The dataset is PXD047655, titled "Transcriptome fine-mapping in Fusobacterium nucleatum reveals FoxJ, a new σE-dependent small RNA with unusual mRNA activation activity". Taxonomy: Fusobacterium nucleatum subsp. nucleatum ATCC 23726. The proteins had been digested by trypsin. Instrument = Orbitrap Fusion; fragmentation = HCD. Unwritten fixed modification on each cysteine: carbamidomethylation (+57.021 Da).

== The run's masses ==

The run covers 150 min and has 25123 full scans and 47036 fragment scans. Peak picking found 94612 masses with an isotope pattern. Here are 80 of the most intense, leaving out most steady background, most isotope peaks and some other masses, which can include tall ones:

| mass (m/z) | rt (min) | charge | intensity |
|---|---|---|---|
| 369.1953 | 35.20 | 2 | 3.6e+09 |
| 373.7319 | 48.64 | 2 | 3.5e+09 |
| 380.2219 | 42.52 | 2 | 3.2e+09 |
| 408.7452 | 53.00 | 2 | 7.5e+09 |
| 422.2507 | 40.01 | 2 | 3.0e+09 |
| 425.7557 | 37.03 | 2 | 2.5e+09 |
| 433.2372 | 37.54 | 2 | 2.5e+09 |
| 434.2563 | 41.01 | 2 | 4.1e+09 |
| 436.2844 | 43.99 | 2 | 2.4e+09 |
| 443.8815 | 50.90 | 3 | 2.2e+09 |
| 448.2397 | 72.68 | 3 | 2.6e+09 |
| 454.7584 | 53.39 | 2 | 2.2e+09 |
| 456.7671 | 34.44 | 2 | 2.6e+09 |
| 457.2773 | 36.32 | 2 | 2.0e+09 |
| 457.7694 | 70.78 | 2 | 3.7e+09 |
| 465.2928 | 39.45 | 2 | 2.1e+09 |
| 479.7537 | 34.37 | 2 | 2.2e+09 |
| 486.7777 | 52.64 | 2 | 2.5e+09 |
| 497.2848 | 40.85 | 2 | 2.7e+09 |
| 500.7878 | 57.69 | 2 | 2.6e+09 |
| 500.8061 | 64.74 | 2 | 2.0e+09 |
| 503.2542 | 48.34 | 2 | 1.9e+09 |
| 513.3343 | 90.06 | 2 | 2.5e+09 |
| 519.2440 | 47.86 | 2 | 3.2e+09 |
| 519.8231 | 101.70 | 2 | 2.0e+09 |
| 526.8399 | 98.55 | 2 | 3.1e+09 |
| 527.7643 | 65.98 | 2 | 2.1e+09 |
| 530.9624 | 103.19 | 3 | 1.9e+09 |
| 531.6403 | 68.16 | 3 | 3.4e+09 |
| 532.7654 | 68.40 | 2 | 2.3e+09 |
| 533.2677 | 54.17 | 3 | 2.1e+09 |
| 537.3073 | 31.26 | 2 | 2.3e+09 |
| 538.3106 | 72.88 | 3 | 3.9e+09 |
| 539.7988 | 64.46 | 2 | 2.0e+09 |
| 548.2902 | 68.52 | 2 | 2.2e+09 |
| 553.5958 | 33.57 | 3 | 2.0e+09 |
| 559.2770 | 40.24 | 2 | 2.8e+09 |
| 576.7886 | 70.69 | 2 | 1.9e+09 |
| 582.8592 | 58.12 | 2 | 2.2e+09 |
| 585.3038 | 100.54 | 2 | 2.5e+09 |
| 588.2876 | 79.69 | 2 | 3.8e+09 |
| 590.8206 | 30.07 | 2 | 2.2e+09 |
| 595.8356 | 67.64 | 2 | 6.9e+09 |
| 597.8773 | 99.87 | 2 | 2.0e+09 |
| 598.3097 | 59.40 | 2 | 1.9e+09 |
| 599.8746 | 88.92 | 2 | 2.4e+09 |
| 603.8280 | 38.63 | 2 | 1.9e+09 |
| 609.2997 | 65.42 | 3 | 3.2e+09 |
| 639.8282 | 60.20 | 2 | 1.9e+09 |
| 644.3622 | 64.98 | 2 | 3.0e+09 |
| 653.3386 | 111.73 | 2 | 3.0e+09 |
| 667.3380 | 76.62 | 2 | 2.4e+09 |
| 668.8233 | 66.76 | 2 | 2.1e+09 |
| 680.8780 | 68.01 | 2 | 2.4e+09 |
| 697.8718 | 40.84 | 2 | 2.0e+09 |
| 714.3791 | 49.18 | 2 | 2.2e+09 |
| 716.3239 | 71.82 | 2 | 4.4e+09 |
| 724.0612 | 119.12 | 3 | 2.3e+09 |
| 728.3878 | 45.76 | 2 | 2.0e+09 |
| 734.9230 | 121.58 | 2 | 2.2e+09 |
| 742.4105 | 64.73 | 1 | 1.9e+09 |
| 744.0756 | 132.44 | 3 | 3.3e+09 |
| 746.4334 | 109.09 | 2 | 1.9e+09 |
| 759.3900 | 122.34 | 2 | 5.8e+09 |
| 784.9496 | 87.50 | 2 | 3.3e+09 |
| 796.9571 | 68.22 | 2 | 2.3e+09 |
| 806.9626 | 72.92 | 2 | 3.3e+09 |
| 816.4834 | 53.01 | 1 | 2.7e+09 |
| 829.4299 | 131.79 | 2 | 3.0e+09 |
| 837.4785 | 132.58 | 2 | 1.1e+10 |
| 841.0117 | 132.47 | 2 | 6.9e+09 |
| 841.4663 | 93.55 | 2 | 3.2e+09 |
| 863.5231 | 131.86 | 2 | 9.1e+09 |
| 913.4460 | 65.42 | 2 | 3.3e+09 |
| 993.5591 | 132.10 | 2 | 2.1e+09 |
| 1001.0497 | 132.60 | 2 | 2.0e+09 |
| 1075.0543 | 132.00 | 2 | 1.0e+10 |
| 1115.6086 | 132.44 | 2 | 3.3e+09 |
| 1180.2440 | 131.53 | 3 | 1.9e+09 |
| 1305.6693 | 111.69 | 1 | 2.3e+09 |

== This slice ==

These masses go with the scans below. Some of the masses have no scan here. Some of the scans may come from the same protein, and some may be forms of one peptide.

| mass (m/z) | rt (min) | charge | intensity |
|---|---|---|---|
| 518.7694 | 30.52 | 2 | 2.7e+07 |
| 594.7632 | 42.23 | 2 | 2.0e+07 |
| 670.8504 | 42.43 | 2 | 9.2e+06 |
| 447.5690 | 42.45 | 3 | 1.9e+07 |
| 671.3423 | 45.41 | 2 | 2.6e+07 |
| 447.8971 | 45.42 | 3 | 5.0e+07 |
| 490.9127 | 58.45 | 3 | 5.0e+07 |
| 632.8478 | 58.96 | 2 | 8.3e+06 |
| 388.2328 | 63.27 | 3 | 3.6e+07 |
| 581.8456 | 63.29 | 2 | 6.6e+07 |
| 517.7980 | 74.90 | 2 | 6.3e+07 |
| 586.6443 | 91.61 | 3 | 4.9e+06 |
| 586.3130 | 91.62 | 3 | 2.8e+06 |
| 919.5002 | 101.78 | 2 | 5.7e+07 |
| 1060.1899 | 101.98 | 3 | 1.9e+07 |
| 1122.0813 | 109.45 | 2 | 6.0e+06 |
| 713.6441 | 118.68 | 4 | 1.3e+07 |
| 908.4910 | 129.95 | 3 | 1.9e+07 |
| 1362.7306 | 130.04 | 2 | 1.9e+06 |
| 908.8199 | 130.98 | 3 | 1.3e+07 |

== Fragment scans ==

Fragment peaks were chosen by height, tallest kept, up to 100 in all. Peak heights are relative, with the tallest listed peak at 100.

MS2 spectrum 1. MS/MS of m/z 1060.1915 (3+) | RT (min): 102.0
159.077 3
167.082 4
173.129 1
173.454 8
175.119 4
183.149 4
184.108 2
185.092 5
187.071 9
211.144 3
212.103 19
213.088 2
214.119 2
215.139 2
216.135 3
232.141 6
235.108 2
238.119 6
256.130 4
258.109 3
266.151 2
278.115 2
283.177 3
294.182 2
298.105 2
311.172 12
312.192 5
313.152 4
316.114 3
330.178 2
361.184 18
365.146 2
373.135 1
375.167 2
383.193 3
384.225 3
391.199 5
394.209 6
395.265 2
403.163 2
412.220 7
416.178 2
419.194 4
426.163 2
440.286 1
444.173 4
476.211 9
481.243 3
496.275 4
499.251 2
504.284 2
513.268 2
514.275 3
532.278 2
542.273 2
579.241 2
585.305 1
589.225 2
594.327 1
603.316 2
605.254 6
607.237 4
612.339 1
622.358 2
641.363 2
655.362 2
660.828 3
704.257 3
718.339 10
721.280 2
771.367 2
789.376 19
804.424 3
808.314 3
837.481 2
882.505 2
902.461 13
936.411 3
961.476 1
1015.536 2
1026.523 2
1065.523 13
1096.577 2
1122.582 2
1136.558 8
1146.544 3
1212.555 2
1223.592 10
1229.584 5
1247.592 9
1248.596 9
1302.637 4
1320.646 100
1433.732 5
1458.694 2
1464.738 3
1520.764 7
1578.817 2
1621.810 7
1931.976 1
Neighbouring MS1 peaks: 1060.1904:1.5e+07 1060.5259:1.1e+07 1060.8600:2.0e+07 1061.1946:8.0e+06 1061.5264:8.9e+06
Peak identities: a2 at 159.077, int(PS-H2O) at 167.082, y1 at 175.119, int(PI-CO) at 183.149, int(PN-CO) at 184.108, int(PS) at 185.092, b2 at 187.071, int(PI) at 211.144, int(PN) at 212.103, int(NV) at 214.119, int(IT) at 215.139, int(SK) at 216.135, y2 at 232.141, int(AY) at 235.108, int(PSA-H2O) at 238.119, int(PSA) at 256.130, int(EGA) at 258.109, int(YN) at 278.115, int(PIT-H2O) at 294.182, b3-H2O at 298.105, int(PNV) at 311.172, int(PIT) at 312.192, int(TPN) at 313.152, b3 at 316.114, int(NSK) at 330.178, y3 at 361.184, int(YNS) at 365.146, b4 at 373.135, int(TPNV) at 412.220, a5 at 416.178, int(PSAY) at 419.194, b5-H2O at 426.163, int(KPIT) at 440.286, b5 at 444.173, y4 at 476.211, int(PNVTS) at 499.251, int(PSAYL) at 532.278, a6 at 579.241, b6-H2O at 589.225, int(PSAYLA) at 603.316, y5 at 605.254, b6 at 607.237, int(PNVTSL) at 612.339, int(PITPNV) at 622.358, y12(2+) at 660.828, b7-NH3 at 704.257, y6 at 718.339, b7 at 721.280, y7-H2O at 771.367, y7 at 789.376, b8 at 808.314, y8 at 902.461, b9 at 936.411, y9 at 1065.523, y10 at 1136.558, b11 at 1146.544, y11 at 1223.592, b12-H2O at 1229.584, b12 at 1247.592, b12+i at 1248.596, y12-H2O at 1302.637, y12 at 1320.646, y13 at 1433.732, b14 at 1458.694, y14 at 1520.764, y15 at 1621.810, y18 at 1931.976
Interpretation: GEEGAYNSKPITPNVTSLPSAYLALEDEGR
Estimated confidence: 99%
Runners-up: -
Protein: SpoIID/LytB domain protein (HMPREF0397_1364, D5RDS9)

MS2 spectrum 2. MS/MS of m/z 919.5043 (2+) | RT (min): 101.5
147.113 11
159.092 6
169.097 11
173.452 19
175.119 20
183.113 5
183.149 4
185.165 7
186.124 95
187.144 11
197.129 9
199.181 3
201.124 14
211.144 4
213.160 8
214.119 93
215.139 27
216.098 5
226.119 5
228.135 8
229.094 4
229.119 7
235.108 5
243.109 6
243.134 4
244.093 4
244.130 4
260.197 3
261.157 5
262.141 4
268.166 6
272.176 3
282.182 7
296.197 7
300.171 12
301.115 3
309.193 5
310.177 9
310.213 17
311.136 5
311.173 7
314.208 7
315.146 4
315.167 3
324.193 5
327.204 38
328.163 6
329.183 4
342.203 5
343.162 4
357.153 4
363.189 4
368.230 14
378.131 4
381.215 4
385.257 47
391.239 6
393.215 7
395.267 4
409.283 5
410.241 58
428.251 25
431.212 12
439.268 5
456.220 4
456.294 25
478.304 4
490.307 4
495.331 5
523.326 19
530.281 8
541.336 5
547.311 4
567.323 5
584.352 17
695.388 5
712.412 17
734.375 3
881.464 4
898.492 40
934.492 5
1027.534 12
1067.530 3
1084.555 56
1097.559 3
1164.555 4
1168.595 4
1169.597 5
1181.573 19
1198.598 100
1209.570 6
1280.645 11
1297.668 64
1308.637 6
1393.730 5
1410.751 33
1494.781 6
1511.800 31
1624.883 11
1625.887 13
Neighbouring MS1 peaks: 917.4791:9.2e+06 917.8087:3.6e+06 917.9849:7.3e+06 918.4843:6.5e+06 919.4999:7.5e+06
Peak identities: W immonium at 159.092, int(AP) at 169.097, y1 at 175.119, int(PI-CO) at 183.149, int(VL-CO) at 185.165, a2 at 186.124, int(LT-CO) at 187.144, int(LT-H2O) at 197.129, int(PI) at 211.144, int(VL) at 213.160, b2 at 214.119, int(LT) at 215.139, int(API) at 282.182, int(VLT-H2O) at 296.197, int(NGE) at 301.115, b3-H2O at 309.193, b3-NH3 at 310.177, int(VLT) at 314.208, int(WQ) at 315.146, b3 at 327.204, y3-NH3 at 368.230, y3 at 385.257, b4-H2O at 410.241, b4 at 428.251, y4-NH3 at 439.268, y4 at 456.294, b5-H2O at 523.326, b5 at 541.336, y5-NH3 at 567.323, y5 at 584.352, y6-NH3 at 695.388, y6 at 712.412, y7-NH3 at 881.464, y7 at 898.492, y8 at 1027.534, y9-NH3 at 1067.530, y9 at 1084.555, y10-NH3 at 1181.573, y10 at 1198.598, y11-NH3 at 1280.645, y11 at 1297.668, y12-NH3 at 1393.730, y12 at 1410.751, y13-NH3 at 1494.781, y13 at 1511.800, y14 at 1624.883, y14+i at 1625.887
Interpretation: NVLTLVNGEWQQAPIR
Estimated confidence: 99%
Runners-up: -
Protein: SpoIID/LytB domain protein (HMPREF0397_1364, D5RDS9)
Probably mixed in: VNNQVIAYSLGEALTDK, charge 2, m/z 917.99; its peaks: y1 at 147.113, y2 at 262.141, b3 at 328.163, y3 at 363.189, b4 at 456.220, y5 at 547.311

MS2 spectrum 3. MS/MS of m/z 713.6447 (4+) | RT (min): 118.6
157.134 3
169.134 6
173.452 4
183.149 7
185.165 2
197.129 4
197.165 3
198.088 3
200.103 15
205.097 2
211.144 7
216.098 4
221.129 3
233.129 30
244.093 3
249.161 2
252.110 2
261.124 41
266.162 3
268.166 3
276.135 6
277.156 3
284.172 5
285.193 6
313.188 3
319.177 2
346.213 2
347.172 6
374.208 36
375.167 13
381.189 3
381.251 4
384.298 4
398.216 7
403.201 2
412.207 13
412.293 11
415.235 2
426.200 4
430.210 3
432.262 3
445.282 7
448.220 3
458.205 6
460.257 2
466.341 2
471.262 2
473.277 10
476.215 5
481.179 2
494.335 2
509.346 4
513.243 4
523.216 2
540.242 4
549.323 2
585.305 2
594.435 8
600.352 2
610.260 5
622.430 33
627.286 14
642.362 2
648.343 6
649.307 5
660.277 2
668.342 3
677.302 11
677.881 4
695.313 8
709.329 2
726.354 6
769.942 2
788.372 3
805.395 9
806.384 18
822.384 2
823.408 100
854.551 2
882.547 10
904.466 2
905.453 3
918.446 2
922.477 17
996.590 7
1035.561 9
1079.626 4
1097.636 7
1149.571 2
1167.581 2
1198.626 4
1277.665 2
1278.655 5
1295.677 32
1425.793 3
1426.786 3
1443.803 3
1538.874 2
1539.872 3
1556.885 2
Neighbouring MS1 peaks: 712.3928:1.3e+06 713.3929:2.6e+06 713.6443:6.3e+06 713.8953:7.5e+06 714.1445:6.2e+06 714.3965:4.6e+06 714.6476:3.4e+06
Peak identities: int(VP-CO) at 169.134, int(LP-CO) at 183.149, int(VP) at 197.129, int(NT-H2O) at 198.088, int(GAA) at 200.103, int(FG) at 205.097, int(LP) at 211.144, int(NT) at 216.098, int(PY-CO) at 233.129, int(YL-CO) at 249.161, int(NH) at 252.110, int(PY) at 261.124, y2-H2O at 266.162, int(GLP) at 268.166, int(FGA) at 276.135, int(YL) at 277.156, y2 at 284.172, int(GAAI) at 313.188, int(FGAA) at 347.172, int(LPY) at 374.208, int(PYN) at 375.167, y3-NH3 at 381.189, int(LGLP) at 381.251, a4 at 384.298, y3 at 398.216, y7-H2O(2+) at 403.201, y7(2+) at 412.207, b4 at 412.293, int(PVND) at 426.200, int(PLPY) at 471.262, int(PYLV) at 473.277, int(PYNT) at 476.215, int(NDNH) at 481.179, b5 at 509.346, y4 at 513.243, int(PVNDN) at 540.242, b10(2+) at 549.323, int(PLPYN) at 585.305, a6 at 594.435, y5-NH3 at 610.260, b6 at 622.430, y5 at 627.286, b12-H2O(2+) at 642.362, y11(2+) at 648.343, int(PVNDNH) at 677.302, b13-H2O(2+) at 677.881, y6-NH3 at 709.329, y6 at 726.354, b15-H2O(2+) at 769.942, y7-H2O at 805.395, y7-NH3 at 806.384, y7 at 823.408, a8 at 854.551, b8 at 882.547, y8-H2O at 904.466, y8-NH3 at 905.453, y8 at 922.477, b9 at 996.590, y9 at 1035.561, b10-H2O at 1079.626, b10 at 1097.636, y10 at 1198.626, y11-H2O at 1277.665, y11-NH3 at 1278.655, y11 at 1295.677, b14-H2O at 1425.793, b14-NH3 at 1426.786, b14 at 1443.803, b15-H2O at 1538.874, b15-NH3 at 1539.872, b15 at 1556.885
Interpretation: KLGLPLPYNTFGAAIPYLVPVNDNHK
Estimated confidence: 99%
Runners-up: -
Protein: SpoIID/LytB domain protein (HMPREF0397_1364, D5RDS9)

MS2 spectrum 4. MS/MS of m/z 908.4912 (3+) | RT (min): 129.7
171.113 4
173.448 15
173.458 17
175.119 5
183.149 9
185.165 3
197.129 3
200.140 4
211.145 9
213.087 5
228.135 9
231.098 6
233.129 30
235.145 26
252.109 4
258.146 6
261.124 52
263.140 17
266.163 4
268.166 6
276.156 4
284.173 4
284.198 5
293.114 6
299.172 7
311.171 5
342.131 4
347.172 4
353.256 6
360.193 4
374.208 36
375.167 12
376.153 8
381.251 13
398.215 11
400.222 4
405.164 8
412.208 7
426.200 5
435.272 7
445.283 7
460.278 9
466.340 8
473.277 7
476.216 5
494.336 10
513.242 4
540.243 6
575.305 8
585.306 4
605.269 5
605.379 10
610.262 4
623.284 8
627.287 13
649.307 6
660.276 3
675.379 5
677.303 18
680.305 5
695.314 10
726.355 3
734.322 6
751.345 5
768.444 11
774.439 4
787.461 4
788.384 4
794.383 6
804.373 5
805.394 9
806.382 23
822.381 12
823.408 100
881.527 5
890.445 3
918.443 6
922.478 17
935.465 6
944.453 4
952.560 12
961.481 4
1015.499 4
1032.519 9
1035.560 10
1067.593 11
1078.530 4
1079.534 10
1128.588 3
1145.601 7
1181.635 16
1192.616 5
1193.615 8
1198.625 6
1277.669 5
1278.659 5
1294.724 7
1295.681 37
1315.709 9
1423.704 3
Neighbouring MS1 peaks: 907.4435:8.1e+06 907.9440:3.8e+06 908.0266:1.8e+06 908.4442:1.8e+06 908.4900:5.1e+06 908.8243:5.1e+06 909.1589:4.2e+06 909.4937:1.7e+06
Relative to scan 3, this peptide measures about 128.10 Da lighter. Recurring here: that scan's y5, y6, y7, y7(2+), y8, y9, y10 and y11. Shifted by that mass: that scan's b4 to 284.198 (b3 here), b5 to 381.251 (b4 here), b6 to 494.336 (b5 here), b14 to 1315.709 (b13 here).
Peak identities: b2 at 171.113, y2-H2O at 266.163, int(GLP) at 268.166, y2 at 284.173, b3 at 284.198, int(PVN) at 311.171, int(FGAA) at 347.172, a4 at 353.256, int(LPY) at 374.208, int(PYN) at 375.167, b4 at 381.251, y3 at 398.215, y7(2+) at 412.208, int(PVND) at 426.200, a5 at 466.340, int(PYLV) at 473.277, int(PYNT) at 476.216, b5 at 494.336, y4 at 513.242, int(PVNDN) at 540.243, int(PLPYN) at 585.306, y5-NH3 at 610.262, int(PYNTF) at 623.284, y5 at 627.287, int(PVNDNH) at 677.303, int(PYNTFG) at 680.305, y6 at 726.355, y7-H2O at 805.394, y7-NH3 at 806.382, y7 at 823.408, y8 at 922.478, y9 at 1035.560, y10 at 1198.625, y11-H2O at 1277.669, y11-NH3 at 1278.659, y11 at 1295.681, b13 at 1315.709
Interpretation: LGLPLPYNTFGAAIPYLVPVNDNHK
Estimated confidence: 99%
Runners-up: -
Protein: SpoIID/LytB domain protein (HMPREF0397_1364, D5RDS9)
Probably mixed in: LDM[Oxidation]M[Oxidation]LNDALYGILFR, charge 2, m/z 908.95; its peaks: y1 at 175.119, b3 at 376.153, y3 at 435.272, y5 at 605.379, y6 at 768.444, y7 at 881.527, y8 at 952.560, y9 at 1067.593, y10 at 1181.635, y11 at 1294.724

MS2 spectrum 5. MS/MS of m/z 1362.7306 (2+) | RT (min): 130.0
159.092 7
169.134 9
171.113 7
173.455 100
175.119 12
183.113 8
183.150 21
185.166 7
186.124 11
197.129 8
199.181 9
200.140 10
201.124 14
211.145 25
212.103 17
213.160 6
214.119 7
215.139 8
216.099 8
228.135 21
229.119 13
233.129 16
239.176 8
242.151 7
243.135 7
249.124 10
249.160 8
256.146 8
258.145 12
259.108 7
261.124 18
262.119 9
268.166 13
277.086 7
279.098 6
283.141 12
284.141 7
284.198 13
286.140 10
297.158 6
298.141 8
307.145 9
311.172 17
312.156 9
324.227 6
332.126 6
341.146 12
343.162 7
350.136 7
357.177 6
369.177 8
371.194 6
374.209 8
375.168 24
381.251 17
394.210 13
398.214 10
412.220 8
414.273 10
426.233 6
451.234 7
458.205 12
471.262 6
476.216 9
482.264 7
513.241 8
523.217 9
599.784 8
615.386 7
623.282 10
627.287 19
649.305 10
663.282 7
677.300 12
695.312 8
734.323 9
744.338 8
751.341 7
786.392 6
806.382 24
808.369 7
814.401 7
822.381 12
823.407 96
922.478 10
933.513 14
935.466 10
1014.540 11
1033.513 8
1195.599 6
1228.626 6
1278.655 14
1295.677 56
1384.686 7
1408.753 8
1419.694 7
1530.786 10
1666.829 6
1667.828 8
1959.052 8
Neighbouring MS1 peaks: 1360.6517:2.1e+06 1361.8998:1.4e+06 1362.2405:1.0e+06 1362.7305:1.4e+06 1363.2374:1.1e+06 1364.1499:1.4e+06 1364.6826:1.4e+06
Peak identities: b2 at 171.113, int(GLP) at 268.166, b3 at 284.198, int(PVN) at 311.172, int(LPL) at 324.227, int(LPY) at 374.209, int(PYN) at 375.168, b4 at 381.251, y3 at 398.214, int(PLPY) at 471.262, int(PYNT) at 476.216, y4 at 513.241, int(PYNTF) at 623.282, y5 at 627.287, int(PVNDNH) at 677.300, y7-NH3 at 806.382, y7 at 823.407, y8 at 922.478, y11-NH3 at 1278.655, y11 at 1295.677, y12 at 1408.753
Interpretation: LGLPLPYNTFGAAIPYLVPVNDNHK isolated at M+1
Estimated confidence: 65%
Runners-up: LGLPLPYN[Deamidated]TFGAAIPYLVPVNDNHK, probability 20%
Protein: SpoIID/LytB domain protein (HMPREF0397_1364, D5RDS9)

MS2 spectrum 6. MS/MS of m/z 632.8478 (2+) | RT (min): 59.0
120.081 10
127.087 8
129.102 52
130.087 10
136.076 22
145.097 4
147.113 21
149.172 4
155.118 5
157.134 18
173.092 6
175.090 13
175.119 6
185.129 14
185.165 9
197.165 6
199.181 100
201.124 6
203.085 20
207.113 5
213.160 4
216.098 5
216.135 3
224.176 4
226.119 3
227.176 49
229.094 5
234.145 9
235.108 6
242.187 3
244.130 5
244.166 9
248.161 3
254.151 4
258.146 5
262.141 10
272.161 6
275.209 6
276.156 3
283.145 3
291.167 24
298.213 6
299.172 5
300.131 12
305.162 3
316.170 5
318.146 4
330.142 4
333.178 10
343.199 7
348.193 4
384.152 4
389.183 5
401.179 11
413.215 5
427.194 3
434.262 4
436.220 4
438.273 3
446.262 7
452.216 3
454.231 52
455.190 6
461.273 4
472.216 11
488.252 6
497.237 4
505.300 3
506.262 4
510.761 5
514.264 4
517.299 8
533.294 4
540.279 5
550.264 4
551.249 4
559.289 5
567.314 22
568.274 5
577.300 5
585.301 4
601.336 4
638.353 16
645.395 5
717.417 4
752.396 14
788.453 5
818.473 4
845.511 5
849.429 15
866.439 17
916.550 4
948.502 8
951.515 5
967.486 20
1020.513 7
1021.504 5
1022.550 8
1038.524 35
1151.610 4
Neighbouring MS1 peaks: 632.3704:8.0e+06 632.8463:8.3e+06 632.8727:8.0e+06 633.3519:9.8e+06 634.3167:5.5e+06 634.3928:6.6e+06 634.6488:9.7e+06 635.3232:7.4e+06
Peak identities: y1-H2O at 129.102, y1-NH3 at 130.087, Y immonium at 136.076, int(AT-CO) at 145.097, y1 at 147.113, int(LA-CO) at 157.134, int(AT) at 173.092, int(LA) at 185.129, a2 at 199.181, int(TN) at 216.098, y2-H2O at 216.135, b2 at 227.176, int(NN) at 229.094, y2 at 234.145, y3 at 291.167, b3 at 298.213, int(NAL) at 299.172, int(NNA) at 300.131, int(TNN) at 330.142, int(ALY) at 348.193, int(ATNN) at 401.179, int(NNAL) at 413.215, y4-H2O at 436.220, y4 at 454.231, y10-H2O(2+) at 510.761, y5 at 567.314, y6 at 638.353, y7 at 752.396, y8 at 866.439, y9 at 967.486, y10-H2O at 1020.513, y10-NH3 at 1021.504, y10 at 1038.524, y11 at 1151.610
Interpretation: LLATNNALYGSK
Estimated confidence: 99%
Runners-up: -
Protein: SpoIID/LytB domain protein (HMPREF0397_1364, D5RDS9)
Probably mixed in: KLAYATVAIADK, charge 2, m/z 632.37; its peaks: b2 at 242.187, y2 at 262.141, y3 at 333.178, y4 at 446.262, y5 at 517.299, y7 at 717.417, y8 at 788.453, b8 at 818.473, y9 at 951.515, y10 at 1022.550

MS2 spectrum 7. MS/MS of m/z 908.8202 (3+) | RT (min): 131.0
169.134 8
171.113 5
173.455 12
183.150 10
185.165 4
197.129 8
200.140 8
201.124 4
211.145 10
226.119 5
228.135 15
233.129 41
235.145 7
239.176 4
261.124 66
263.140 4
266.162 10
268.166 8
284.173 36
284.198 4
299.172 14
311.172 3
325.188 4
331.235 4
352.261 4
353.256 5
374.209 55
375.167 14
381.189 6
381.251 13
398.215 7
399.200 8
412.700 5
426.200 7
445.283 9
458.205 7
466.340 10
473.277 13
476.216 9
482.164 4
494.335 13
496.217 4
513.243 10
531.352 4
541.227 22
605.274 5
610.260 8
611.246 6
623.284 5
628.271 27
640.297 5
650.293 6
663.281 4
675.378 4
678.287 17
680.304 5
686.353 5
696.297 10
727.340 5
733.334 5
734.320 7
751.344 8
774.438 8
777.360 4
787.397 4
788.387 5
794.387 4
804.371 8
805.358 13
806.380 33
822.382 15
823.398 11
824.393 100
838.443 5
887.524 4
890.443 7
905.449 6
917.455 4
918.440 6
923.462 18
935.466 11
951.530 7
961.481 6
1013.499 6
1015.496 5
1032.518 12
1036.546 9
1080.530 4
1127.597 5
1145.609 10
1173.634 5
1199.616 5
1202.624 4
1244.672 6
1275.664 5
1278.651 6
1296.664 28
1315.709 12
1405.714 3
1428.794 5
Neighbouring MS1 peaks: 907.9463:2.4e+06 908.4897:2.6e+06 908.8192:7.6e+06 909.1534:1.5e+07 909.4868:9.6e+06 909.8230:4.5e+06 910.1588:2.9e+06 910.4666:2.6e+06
Relative to scan 4, this peptide measures about 0.99 Da heavier. The peaks in common include scan 4's b2, b3, b4, b5, b13, y2, y3 and y4. Moved by the same mass, divided by the ion's charge: scan 4's y5 to 628.271, y6 to 727.340, y7 to 824.393, y7(2+) to 412.700, y8 to 923.462.
Peak identities: b2 at 171.113, y2-H2O at 266.162, int(GLP) at 268.166, y2 at 284.173, b3 at 284.198, a4 at 353.256, int(LPY) at 374.209, int(PYN) at 375.167, y3-NH3 at 381.189, b4 at 381.251, y3 at 398.215, y7(2+) at 412.700, a5 at 466.340, int(PYLV) at 473.277, int(PYNT) at 476.216, int(N[Deamidated]DNH) at 482.164, b5 at 494.335, y4-NH3 at 496.217, y4 at 513.243, int(PVN[Deamidated]DN) at 541.227, y5-H2O at 610.260, y5-NH3 at 611.246, int(PYNTF) at 623.284, y5 at 628.271, int(PVN[Deamidated]DNH) at 678.287, int(PYNTFG) at 680.304, int(PLPYNT) at 686.353, y6 at 727.340, y7-H2O at 806.380, y7 at 824.393, y8-H2O at 905.449, y8 at 923.462, b9-H2O at 951.530, y9 at 1036.546, b11 at 1173.634, y10 at 1199.616, b12 at 1244.672, y11-H2O at 1278.651, y11 at 1296.664, b13 at 1315.709, b14 at 1428.794
Interpretation: LGLPLPYNTFGAAIPYLVPVN[Deamidated]DNHK
Estimated confidence: 90%
Runners-up: LGLPLPYNTFGAAIPYLVPVNDN[Deamidated]HK, probability 10%
Protein: SpoIID/LytB domain protein (HMPREF0397_1364, D5RDS9)

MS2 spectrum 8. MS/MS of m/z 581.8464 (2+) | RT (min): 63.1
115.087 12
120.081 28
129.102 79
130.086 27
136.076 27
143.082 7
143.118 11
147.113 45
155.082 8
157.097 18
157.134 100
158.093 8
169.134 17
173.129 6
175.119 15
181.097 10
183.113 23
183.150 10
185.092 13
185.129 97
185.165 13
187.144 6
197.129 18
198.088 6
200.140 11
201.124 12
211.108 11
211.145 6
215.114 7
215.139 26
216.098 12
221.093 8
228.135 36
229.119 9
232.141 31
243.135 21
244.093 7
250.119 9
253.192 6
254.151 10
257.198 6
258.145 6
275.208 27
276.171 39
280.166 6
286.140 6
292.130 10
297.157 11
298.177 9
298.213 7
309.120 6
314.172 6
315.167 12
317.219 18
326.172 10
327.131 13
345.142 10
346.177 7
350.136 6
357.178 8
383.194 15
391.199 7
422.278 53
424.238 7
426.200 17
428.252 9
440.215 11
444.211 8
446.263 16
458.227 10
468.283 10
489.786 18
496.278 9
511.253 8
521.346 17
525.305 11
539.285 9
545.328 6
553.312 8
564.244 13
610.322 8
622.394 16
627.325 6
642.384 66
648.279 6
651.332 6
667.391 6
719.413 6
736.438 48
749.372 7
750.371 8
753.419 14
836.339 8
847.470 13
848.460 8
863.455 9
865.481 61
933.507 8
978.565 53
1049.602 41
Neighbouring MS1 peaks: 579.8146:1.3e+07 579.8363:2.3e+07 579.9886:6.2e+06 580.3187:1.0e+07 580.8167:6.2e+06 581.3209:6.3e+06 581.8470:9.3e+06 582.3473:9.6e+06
Peak identities: F immonium at 120.081, y1-H2O at 129.102, y1-NH3 at 130.086, y1 at 147.113, a2 at 157.134, b2 at 185.129, y2-H2O at 257.198, y2 at 275.208, int(NTV-H2O) at 297.157, b3 at 298.213, int(ALE) at 314.172, int(NTV) at 315.167, int(ENT-H2O) at 327.131, int(ENT) at 345.142, int(LEN) at 357.178, y3 at 422.278, y7-H2O(2+) at 424.238, int(ENTV) at 444.211, int(LENT) at 458.227, y8(2+) at 489.786, y4 at 521.346, y9(2+) at 525.305, y5 at 622.394, y6-NH3 at 719.413, y6 at 736.438, y7-H2O at 847.470, y7-NH3 at 848.460, y7 at 865.481, y8 at 978.565, y9 at 1049.602
Interpretation: IALENTVFKK
Estimated confidence: 99%
Runners-up: -
Protein: SpoIID/LytB domain protein (HMPREF0397_1364, D5RDS9)

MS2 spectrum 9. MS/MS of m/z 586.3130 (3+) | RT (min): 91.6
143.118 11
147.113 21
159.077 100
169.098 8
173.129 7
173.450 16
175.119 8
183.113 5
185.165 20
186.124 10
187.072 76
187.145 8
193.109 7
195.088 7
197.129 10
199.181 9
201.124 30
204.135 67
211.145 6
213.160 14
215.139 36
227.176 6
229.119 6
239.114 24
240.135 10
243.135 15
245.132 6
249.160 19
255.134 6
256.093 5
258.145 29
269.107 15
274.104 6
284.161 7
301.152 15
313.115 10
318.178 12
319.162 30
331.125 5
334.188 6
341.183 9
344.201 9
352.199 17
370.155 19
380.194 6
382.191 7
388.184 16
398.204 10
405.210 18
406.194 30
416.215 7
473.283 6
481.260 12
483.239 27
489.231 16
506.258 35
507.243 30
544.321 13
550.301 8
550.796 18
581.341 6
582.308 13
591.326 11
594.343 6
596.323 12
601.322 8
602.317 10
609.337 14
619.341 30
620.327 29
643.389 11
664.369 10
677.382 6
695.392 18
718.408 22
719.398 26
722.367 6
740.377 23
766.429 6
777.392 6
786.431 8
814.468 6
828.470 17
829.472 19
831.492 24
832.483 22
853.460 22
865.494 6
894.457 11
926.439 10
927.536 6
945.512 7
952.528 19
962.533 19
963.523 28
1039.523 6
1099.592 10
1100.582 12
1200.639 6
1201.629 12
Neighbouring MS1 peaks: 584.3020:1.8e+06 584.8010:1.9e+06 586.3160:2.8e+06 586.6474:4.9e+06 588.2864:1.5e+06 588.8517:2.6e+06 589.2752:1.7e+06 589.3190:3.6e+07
Peak identities: y1 at 147.113, a2 at 159.077, y2-H2O at 186.124, b2 at 187.072, y2 at 204.135, int(SGI-H2O) at 240.135, b3-H2O at 256.093, int(SGI) at 258.145, b3 at 274.104, y3-NH3 at 301.152, b4-H2O at 313.115, y3 at 318.178, b4 at 331.125, int(ITH-H2O) at 334.188, int(MLV) at 344.201, int(ITH) at 352.199, int(THM) at 370.155, int(HML) at 382.191, y4-NH3 at 388.184, b8(2+) at 398.204, y4 at 405.210, int(ITSN) at 416.215, int(HMLV) at 481.260, int(ITHM) at 483.239, y5-NH3 at 489.231, y5 at 506.258, y10(2+) at 550.301, y6-NH3 at 602.317, y6 at 619.341, y7 at 718.408, y8-NH3 at 814.468, y8 at 831.492, b9 at 926.439, y9-NH3 at 945.512, y9 at 962.533, b10 at 1039.523, y10 at 1099.592, y11 at 1200.639
Interpretation: GESGIITHMLVITSNGK
Estimated confidence: 99%
Runners-up: -
Protein: SpoIID/LytB domain protein (HMPREF0397_1364, D5RDS9)

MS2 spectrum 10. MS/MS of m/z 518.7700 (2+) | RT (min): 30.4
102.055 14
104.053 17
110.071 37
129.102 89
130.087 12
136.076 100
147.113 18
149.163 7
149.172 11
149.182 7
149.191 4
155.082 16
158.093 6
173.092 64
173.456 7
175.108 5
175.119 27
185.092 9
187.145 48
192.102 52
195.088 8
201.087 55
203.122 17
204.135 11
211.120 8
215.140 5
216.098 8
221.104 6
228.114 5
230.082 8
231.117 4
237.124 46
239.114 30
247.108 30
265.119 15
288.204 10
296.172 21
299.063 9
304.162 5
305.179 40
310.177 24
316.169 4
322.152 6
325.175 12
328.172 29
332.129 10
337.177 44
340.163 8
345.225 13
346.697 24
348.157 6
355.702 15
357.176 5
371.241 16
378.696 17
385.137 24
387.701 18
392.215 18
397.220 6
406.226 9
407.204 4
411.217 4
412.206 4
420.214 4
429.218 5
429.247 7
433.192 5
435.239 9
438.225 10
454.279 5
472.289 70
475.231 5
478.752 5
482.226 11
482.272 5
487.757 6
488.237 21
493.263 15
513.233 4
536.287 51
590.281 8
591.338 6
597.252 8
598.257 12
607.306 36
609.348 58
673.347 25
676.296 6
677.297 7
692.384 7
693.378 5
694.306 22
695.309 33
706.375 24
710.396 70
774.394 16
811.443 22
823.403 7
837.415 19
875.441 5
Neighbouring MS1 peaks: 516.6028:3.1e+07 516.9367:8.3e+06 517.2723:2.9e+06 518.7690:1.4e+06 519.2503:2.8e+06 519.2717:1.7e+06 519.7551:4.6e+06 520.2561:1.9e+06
Peak identities: y1-H2O at 129.102, y1-NH3 at 130.087, Y immonium at 136.076, y1 at 147.113, a2 at 187.145, b2 at 215.140, y2 at 310.177, y4 at 482.226, y5 at 597.252, y6-H2O at 676.296, y6 at 694.306
Interpretation: TIKPN[Deamidated]GDYK
Estimated confidence: 85%
Runners-up: -
Protein: SpoIID/LytB domain protein (HMPREF0397_1364, D5RDS9)

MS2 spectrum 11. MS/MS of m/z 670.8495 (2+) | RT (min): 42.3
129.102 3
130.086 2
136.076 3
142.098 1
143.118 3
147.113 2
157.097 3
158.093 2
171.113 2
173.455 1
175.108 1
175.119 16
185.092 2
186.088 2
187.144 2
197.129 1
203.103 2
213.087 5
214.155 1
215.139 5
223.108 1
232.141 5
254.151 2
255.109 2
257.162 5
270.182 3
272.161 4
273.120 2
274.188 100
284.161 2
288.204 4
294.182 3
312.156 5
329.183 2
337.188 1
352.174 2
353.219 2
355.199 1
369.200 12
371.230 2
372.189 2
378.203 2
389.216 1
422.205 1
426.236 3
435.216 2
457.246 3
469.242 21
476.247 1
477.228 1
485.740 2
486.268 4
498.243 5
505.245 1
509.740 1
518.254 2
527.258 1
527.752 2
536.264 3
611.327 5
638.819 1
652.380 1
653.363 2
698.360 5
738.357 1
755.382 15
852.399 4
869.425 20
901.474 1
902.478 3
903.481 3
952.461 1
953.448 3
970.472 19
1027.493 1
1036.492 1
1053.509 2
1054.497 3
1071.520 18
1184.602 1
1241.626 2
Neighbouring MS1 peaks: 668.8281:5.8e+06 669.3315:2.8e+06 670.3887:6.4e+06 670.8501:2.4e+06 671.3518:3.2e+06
Peak identities: a2 at 129.102, int(GI-CO) at 143.118, b2 at 157.097, y1-NH3 at 158.093, int(GI) at 171.113, int(TT-CO) at 175.108, y1 at 175.119, int(TT-H2O) at 185.092, int(IT-CO) at 187.144, int(IT-H2O) at 197.129, int(TT) at 203.103, int(IT) at 215.139, y2 at 232.141, int(GIT-H2O) at 254.151, int(TNG-H2O) at 255.109, b3 at 270.182, int(GIT) at 272.161, int(TNG) at 273.120, y3-NH3 at 352.174, b4-H2O at 353.219, y3 at 369.200, b4 at 371.230, int(NGSL) at 372.189, y8(2+) at 435.216, y9-NH3(2+) at 477.228, y9(2+) at 485.740, y4 at 498.243, y10-H2O(2+) at 527.258, y10-NH3(2+) at 527.752, y10(2+) at 536.264, y5 at 611.327, y6 at 698.360, y7-NH3 at 738.357, y7 at 755.382, y8-NH3 at 852.399, y8 at 869.425, y9-H2O at 952.461, y9-NH3 at 953.448, y9 at 970.472, y10-H2O at 1053.509, y10-NH3 at 1054.497, y10 at 1071.520, y11 at 1184.602, y12 at 1241.626
Interpretation: VGITTNGSLEHGR
Estimated confidence: 99%
Runners-up: -
Protein: SpoIID/LytB domain protein (HMPREF0397_1364, D5RDS9)

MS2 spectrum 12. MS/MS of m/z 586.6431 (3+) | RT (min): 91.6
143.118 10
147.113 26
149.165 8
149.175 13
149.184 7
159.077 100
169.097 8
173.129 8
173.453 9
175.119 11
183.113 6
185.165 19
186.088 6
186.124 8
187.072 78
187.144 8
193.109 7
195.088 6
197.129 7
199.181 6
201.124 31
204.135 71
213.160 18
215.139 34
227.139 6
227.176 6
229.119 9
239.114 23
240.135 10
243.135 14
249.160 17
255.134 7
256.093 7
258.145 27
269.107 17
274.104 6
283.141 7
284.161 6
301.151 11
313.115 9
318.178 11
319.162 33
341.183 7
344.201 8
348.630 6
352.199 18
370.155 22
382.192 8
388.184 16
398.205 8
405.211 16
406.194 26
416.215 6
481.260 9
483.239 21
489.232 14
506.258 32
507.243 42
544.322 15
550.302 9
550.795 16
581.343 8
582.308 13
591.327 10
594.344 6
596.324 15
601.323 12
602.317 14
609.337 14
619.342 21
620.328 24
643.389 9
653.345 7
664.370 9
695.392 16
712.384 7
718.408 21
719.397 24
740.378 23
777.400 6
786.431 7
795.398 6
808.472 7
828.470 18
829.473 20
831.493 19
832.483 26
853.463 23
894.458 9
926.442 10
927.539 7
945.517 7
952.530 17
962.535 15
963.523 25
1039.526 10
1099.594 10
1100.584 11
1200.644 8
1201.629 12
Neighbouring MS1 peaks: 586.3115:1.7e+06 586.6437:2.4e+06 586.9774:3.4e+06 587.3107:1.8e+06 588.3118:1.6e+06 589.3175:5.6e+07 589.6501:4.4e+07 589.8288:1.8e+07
Against scan 9, the neutral mass is about 0.99 Da heavier. Recurring here: that scan's b2, b3, b8(2+), b9, b10, y1 and y2. Moved by the same mass: scan 9's y3 to 319.162, y4 to 406.194, y5 to 507.243, y6 to 620.328, y7 to 719.397.
Peak identities: y1 at 147.113, a2 at 159.077, int(LV-CO) at 185.165, y2-H2O at 186.124, b2 at 187.072, int(IT-CO) at 187.144, y4-NH3(2+) at 195.088, int(IT-H2O) at 197.129, int(II-CO) at 199.181, y2 at 204.135, int(LV) at 213.160, int(IT) at 215.139, int(II) at 227.176, int(TH) at 239.114, int(SGI-H2O) at 240.135, b3-H2O at 256.093, int(SGI) at 258.145, int(HM) at 269.107, b3 at 274.104, y3-H2O at 301.151, b4-H2O at 313.115, y3 at 319.162, int(MLV) at 344.201, int(ITH) at 352.199, int(THM) at 370.155, int(HML) at 382.192, y4-H2O at 388.184, b8(2+) at 398.205, y4 at 406.194, int(HMLV) at 481.260, int(ITHM) at 483.239, y5-H2O at 489.232, y5 at 507.243, y10(2+) at 550.795, y11(2+) at 601.323, y6-H2O at 602.317, y6 at 620.328, y7 at 719.397, b8-H2O at 777.400, y15(2+) at 786.431, b8 at 795.398, y8 at 832.483, b9 at 926.442, y9-H2O at 945.517, y9 at 963.523, b10 at 1039.526, y10 at 1100.584, y11 at 1201.629
Interpretation: GESGIITHMLVITSN[Deamidated]GK
Estimated confidence: 95%
Runners-up: -
Protein: SpoIID/LytB domain protein (HMPREF0397_1364, D5RDS9)

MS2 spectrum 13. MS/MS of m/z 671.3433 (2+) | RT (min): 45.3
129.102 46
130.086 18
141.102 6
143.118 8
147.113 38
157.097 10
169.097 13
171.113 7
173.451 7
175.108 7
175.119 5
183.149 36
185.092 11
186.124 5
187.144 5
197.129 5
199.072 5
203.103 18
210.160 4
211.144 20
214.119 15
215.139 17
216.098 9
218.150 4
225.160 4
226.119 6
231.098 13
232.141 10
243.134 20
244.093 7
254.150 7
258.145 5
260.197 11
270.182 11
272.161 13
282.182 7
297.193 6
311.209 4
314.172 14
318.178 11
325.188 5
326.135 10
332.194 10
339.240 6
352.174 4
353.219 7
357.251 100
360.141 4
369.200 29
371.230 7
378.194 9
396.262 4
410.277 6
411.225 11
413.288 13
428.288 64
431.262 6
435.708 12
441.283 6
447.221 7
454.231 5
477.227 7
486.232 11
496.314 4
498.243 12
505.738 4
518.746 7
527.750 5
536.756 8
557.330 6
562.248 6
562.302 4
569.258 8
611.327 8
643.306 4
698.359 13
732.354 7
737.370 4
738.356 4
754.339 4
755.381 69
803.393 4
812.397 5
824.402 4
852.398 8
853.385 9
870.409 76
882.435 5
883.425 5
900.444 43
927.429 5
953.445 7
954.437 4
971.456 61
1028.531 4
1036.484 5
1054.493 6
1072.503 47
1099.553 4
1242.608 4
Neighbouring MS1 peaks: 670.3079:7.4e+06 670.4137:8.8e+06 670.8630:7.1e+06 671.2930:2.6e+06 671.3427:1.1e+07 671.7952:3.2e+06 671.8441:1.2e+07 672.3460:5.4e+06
Compared with scan 11, this peptide measures about 0.99 Da heavier. Shared peaks include that scan's b4, y1, y2, y3, y4, y5, y6 and y7. Shifted by that mass, divided by the ion's charge: that scan's y8 to 870.409, y8(2+) to 435.708, y9 to 971.456, y9(2+) to 486.232, y10 to 1072.503.
Peak identities: a2 at 129.102, b2 at 157.097, y1 at 175.119, y2 at 232.141, int(GIT-H2O) at 254.150, int(GSL) at 258.145, b3 at 270.182, int(GIT) at 272.161, y3-NH3 at 352.174, b4-H2O at 353.219, y3 at 369.200, b4 at 371.230, y7(2+) at 378.194, y8(2+) at 435.708, y9-H2O(2+) at 477.227, y9(2+) at 486.232, y4 at 498.243, y10-H2O(2+) at 527.750, y10(2+) at 536.756, y5 at 611.327, y6 at 698.359, y7-H2O at 737.370, y7-NH3 at 738.356, y7 at 755.381, y8-H2O at 852.398, y8-NH3 at 853.385, y8 at 870.409, y9-H2O at 953.445, y9-NH3 at 954.437, y9 at 971.456, y10-H2O at 1054.493, y10 at 1072.503, y12 at 1242.608
Interpretation: VGITTN[Deamidated]GSLEHGR
Estimated confidence: 99%
Runners-up: -
Protein: SpoIID/LytB domain protein (HMPREF0397_1364, D5RDS9)

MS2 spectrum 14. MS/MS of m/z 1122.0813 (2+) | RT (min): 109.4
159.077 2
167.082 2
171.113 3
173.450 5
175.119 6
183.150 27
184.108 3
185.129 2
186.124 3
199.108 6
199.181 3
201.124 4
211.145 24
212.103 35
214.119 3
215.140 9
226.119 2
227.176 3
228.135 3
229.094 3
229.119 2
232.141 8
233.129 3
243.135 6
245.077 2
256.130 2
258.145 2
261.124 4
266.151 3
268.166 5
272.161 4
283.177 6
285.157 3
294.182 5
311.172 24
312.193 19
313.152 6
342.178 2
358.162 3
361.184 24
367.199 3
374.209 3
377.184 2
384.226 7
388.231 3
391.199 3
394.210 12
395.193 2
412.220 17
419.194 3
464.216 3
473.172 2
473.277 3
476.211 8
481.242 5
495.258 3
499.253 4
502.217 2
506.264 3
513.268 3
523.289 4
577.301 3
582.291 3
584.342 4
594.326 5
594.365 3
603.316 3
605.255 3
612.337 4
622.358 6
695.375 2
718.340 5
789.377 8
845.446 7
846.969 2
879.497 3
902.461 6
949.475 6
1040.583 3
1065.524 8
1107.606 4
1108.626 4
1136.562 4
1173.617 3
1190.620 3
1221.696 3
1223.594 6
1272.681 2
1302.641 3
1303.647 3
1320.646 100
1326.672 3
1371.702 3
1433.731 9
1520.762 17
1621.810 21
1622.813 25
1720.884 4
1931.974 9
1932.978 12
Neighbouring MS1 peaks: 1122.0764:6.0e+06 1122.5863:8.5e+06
Compared with scan 1, this peptide measures about 935.40 Da lighter. The peaks in common include scan 1's y9, y10, y11, y12, y13, y14, y15 and y18. Shifted by that mass: that scan's b11 to 211.145 (b2 here), b12 to 312.193 (b3 here), b14 to 523.289 (b5 here).
Peak identities: int(SA) at 159.077, int(TP-CO) at 171.113, y1 at 175.119, a2 at 183.150, int(PN-CO) at 184.108, int(LA) at 185.129, int(NV-CO) at 186.124, int(TP) at 199.108, int(VT) at 201.124, b2 at 211.145, int(PN) at 212.103, int(NV) at 214.119, int(IT) at 215.140, y2 at 232.141, int(LE) at 243.135, int(ED) at 245.077, int(PSA) at 256.130, b3-H2O at 294.182, int(PNV) at 311.172, b3 at 312.193, int(TPN) at 313.152, int(LED) at 358.162, y3 at 361.184, int(TPNV) at 412.220, int(PSAY) at 419.194, y4 at 476.211, int(PNVTS) at 499.253, b5-NH3 at 506.264, b5 at 523.289, a6 at 594.365, int(PSAYLA) at 603.316, y5 at 605.255, int(PNVTSL) at 612.337, b6 at 622.358, y6 at 718.340, y7 at 789.377, y8 at 902.461, y9 at 1065.524, b11 at 1107.606, y10 at 1136.562, y11 at 1223.594, y12-H2O at 1302.641, y12-H2O+i at 1303.647, y12 at 1320.646, y13 at 1433.731, y14 at 1520.762, y15 at 1621.810, y15+i at 1622.813, y16 at 1720.884, y18 at 1931.974, y18+i at 1932.978
Interpretation: PITPNVTSLPSAYLALEDEGR
Estimated confidence: 99%
Runners-up: -
Protein: SpoIID/LytB domain protein (HMPREF0397_1364, D5RDS9)

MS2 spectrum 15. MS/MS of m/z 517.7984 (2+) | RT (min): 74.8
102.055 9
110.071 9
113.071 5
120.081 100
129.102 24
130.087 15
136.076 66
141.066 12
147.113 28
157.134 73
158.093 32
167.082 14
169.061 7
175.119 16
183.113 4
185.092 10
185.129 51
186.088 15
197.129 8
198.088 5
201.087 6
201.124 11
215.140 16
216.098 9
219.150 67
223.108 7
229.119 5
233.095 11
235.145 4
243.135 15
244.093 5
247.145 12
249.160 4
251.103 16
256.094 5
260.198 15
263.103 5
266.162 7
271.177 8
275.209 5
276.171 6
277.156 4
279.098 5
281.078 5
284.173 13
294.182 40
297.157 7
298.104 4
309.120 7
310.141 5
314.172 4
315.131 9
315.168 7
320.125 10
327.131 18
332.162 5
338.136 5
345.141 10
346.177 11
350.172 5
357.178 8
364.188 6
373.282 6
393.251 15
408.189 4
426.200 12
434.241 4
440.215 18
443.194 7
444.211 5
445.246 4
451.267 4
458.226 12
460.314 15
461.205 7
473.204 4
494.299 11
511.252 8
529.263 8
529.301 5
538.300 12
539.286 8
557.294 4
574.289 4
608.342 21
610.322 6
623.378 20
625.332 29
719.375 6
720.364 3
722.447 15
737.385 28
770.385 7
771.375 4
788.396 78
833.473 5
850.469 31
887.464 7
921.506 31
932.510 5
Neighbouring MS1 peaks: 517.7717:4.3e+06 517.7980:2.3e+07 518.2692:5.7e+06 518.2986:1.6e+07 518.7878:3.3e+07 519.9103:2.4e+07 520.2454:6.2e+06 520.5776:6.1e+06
Relative to scan 8, this peptide measures about 128.10 Da lighter. The peaks in common include that scan's b2 and y1. Shifted by that mass: that scan's y3 to 294.182 (y2 here), y4 to 393.251 (y3 here), y5 to 494.299 (y4 here), y6 to 608.342 (y5 here), y7 to 737.385 (y6 here).
Peak identities: E immonium at 102.055, F immonium at 120.081, y1-H2O at 129.102, y1-NH3 at 130.087, y1 at 147.113, a2 at 157.134, b2 at 185.129, y2-H2O at 276.171, y2-NH3 at 277.156, y2 at 294.182, int(NTV-H2O) at 297.157, int(ALE) at 314.172, int(NTV) at 315.168, int(ENT-H2O) at 327.131, int(ENT) at 345.141, int(LEN) at 357.178, y3 at 393.251, int(ENTV) at 444.211, int(LENT) at 458.226, y4 at 494.299, y5 at 608.342, y6-H2O at 719.375, y6-NH3 at 720.364, y6 at 737.385, y7 at 850.469, y8 at 921.506
Interpretation: IALENTVFK
Estimated confidence: 99%
Runners-up: -
Protein: SpoIID/LytB domain protein (HMPREF0397_1364, D5RDS9)
Probably mixed in: NAEVYSLLK, charge 2, m/z 518.79; its peaks: b2 at 186.088, y2 at 260.198, b3 at 315.131, y3 at 373.282, y4 at 460.314, y5 at 623.378, y6 at 722.447

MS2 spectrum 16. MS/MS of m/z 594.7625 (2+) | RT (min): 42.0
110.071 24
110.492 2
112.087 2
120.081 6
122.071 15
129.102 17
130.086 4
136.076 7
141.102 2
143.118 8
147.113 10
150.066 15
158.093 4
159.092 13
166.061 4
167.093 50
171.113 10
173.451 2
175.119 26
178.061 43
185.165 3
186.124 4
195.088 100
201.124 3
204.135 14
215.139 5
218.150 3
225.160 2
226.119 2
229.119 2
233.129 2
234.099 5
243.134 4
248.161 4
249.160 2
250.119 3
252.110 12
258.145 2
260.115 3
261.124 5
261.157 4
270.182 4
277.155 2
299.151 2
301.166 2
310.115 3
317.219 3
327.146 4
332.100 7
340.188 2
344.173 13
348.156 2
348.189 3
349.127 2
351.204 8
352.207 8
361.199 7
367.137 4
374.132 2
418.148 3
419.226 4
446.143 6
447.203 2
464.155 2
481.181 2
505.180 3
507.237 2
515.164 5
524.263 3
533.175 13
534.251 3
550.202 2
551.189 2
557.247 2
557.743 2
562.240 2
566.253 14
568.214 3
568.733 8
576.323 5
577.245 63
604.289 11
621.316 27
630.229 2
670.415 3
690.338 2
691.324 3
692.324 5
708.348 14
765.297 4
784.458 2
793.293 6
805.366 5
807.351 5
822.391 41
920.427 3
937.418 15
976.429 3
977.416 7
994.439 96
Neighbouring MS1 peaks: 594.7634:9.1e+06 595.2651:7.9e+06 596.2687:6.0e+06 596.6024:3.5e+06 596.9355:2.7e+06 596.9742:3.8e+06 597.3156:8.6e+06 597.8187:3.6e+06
Peak identities: H immonium at 110.071, R-NH3 immonium at 112.087, Y immonium at 136.076, y1-NH3 at 158.093, W immonium at 159.092, a2 at 167.093, y1 at 175.119, b2 at 195.088, int(PY-CO) at 233.129, b3-H2O at 234.099, b3 at 252.110, int(PY) at 261.124, int(HGD) at 310.115, y2-NH3 at 344.173, int(SPY) at 348.156, b4-H2O at 349.127, y2 at 361.199, b4 at 367.137, int(GDNS) at 374.132, int(PYW) at 447.203, b5-NH3 at 464.155, b5 at 481.181, y3-NH3 at 507.237, y3 at 524.263, b6-H2O at 550.202, b6-NH3 at 551.189, y9-H2O(2+) at 557.247, y9-NH3(2+) at 557.743, y9(2+) at 566.253, b6 at 568.214, y4-NH3 at 604.289, y4 at 621.316, y5-H2O at 690.338, y5-NH3 at 691.324, y5 at 708.348, y6-NH3 at 805.366, y6 at 822.391, y7 at 937.418, y8-H2O at 976.429, y8-NH3 at 977.416, y8 at 994.439
Interpretation: GHGDNSPYWR
Estimated confidence: 99%
Runners-up: -
Protein: SpoIID/LytB domain protein (HMPREF0397_1364, D5RDS9)

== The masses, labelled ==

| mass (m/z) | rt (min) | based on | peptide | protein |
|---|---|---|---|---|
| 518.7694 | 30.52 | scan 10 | TIKPN[Deamidated]GDYK | SpoIID/LytB domain protein (D5RDS9) |
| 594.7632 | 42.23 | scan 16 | GHGDNSPYWR | SpoIID/LytB domain protein (D5RDS9) |
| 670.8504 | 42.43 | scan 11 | VGITTNGSLEHGR | SpoIID/LytB domain protein (D5RDS9) |
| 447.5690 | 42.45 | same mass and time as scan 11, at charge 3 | VGITTNGSLEHGR | SpoIID/LytB domain protein (D5RDS9) |
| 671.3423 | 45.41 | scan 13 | VGITTN[Deamidated]GSLEHGR | SpoIID/LytB domain protein (D5RDS9) |
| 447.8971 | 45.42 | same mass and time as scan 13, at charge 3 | VGITTN[Deamidated]GSLEHGR | SpoIID/LytB domain protein (D5RDS9) |
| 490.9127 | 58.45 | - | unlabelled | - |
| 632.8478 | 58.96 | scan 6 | LLATNNALYGSK | SpoIID/LytB domain protein (D5RDS9) |
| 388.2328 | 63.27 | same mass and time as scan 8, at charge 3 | IALENTVFKK | SpoIID/LytB domain protein (D5RDS9) |
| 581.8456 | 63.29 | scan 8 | IALENTVFKK | SpoIID/LytB domain protein (D5RDS9) |
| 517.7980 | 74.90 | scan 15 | IALENTVFK | SpoIID/LytB domain protein (D5RDS9) |
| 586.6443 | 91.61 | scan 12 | GESGIITHMLVITSN[Deamidated]GK | SpoIID/LytB domain protein (D5RDS9) |
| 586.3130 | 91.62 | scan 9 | GESGIITHMLVITSNGK | SpoIID/LytB domain protein (D5RDS9) |
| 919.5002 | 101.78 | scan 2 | NVLTLVNGEWQQAPIR | SpoIID/LytB domain protein (D5RDS9) |
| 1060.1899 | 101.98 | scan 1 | GEEGAYNSKPITPNVTSLPSAYLALEDEGR | SpoIID/LytB domain protein (D5RDS9) |
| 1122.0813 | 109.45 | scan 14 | PITPNVTSLPSAYLALEDEGR | SpoIID/LytB domain protein (D5RDS9) |
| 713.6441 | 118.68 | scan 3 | KLGLPLPYNTFGAAIPYLVPVNDNHK | SpoIID/LytB domain protein (D5RDS9) |
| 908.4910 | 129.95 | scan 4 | LGLPLPYNTFGAAIPYLVPVNDNHK | SpoIID/LytB domain protein (D5RDS9) |
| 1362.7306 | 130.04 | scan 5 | LGLPLPYNTFGAAIPYLVPVNDNHK isolated at M+1 (uncertain) | SpoIID/LytB domain protein (D5RDS9) |
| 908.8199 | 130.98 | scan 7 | LGLPLPYNTFGAAIPYLVPVN[Deamidated]DNHK (site uncertain) | SpoIID/LytB domain protein (D5RDS9) |

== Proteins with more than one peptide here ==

- Scans 1, 2, 3, 4, 5, 6, 7, 8, 9, 10, 11, 12, 13, 14, 15 and 16: 12 peptides of SpoIID/LytB domain protein (HMPREF0397_1364, D5RDS9). These scans cover residues 28-36, 51-85, 110-119, 147-162, 176-192, 204-245 and 303-315 of its 516 residues.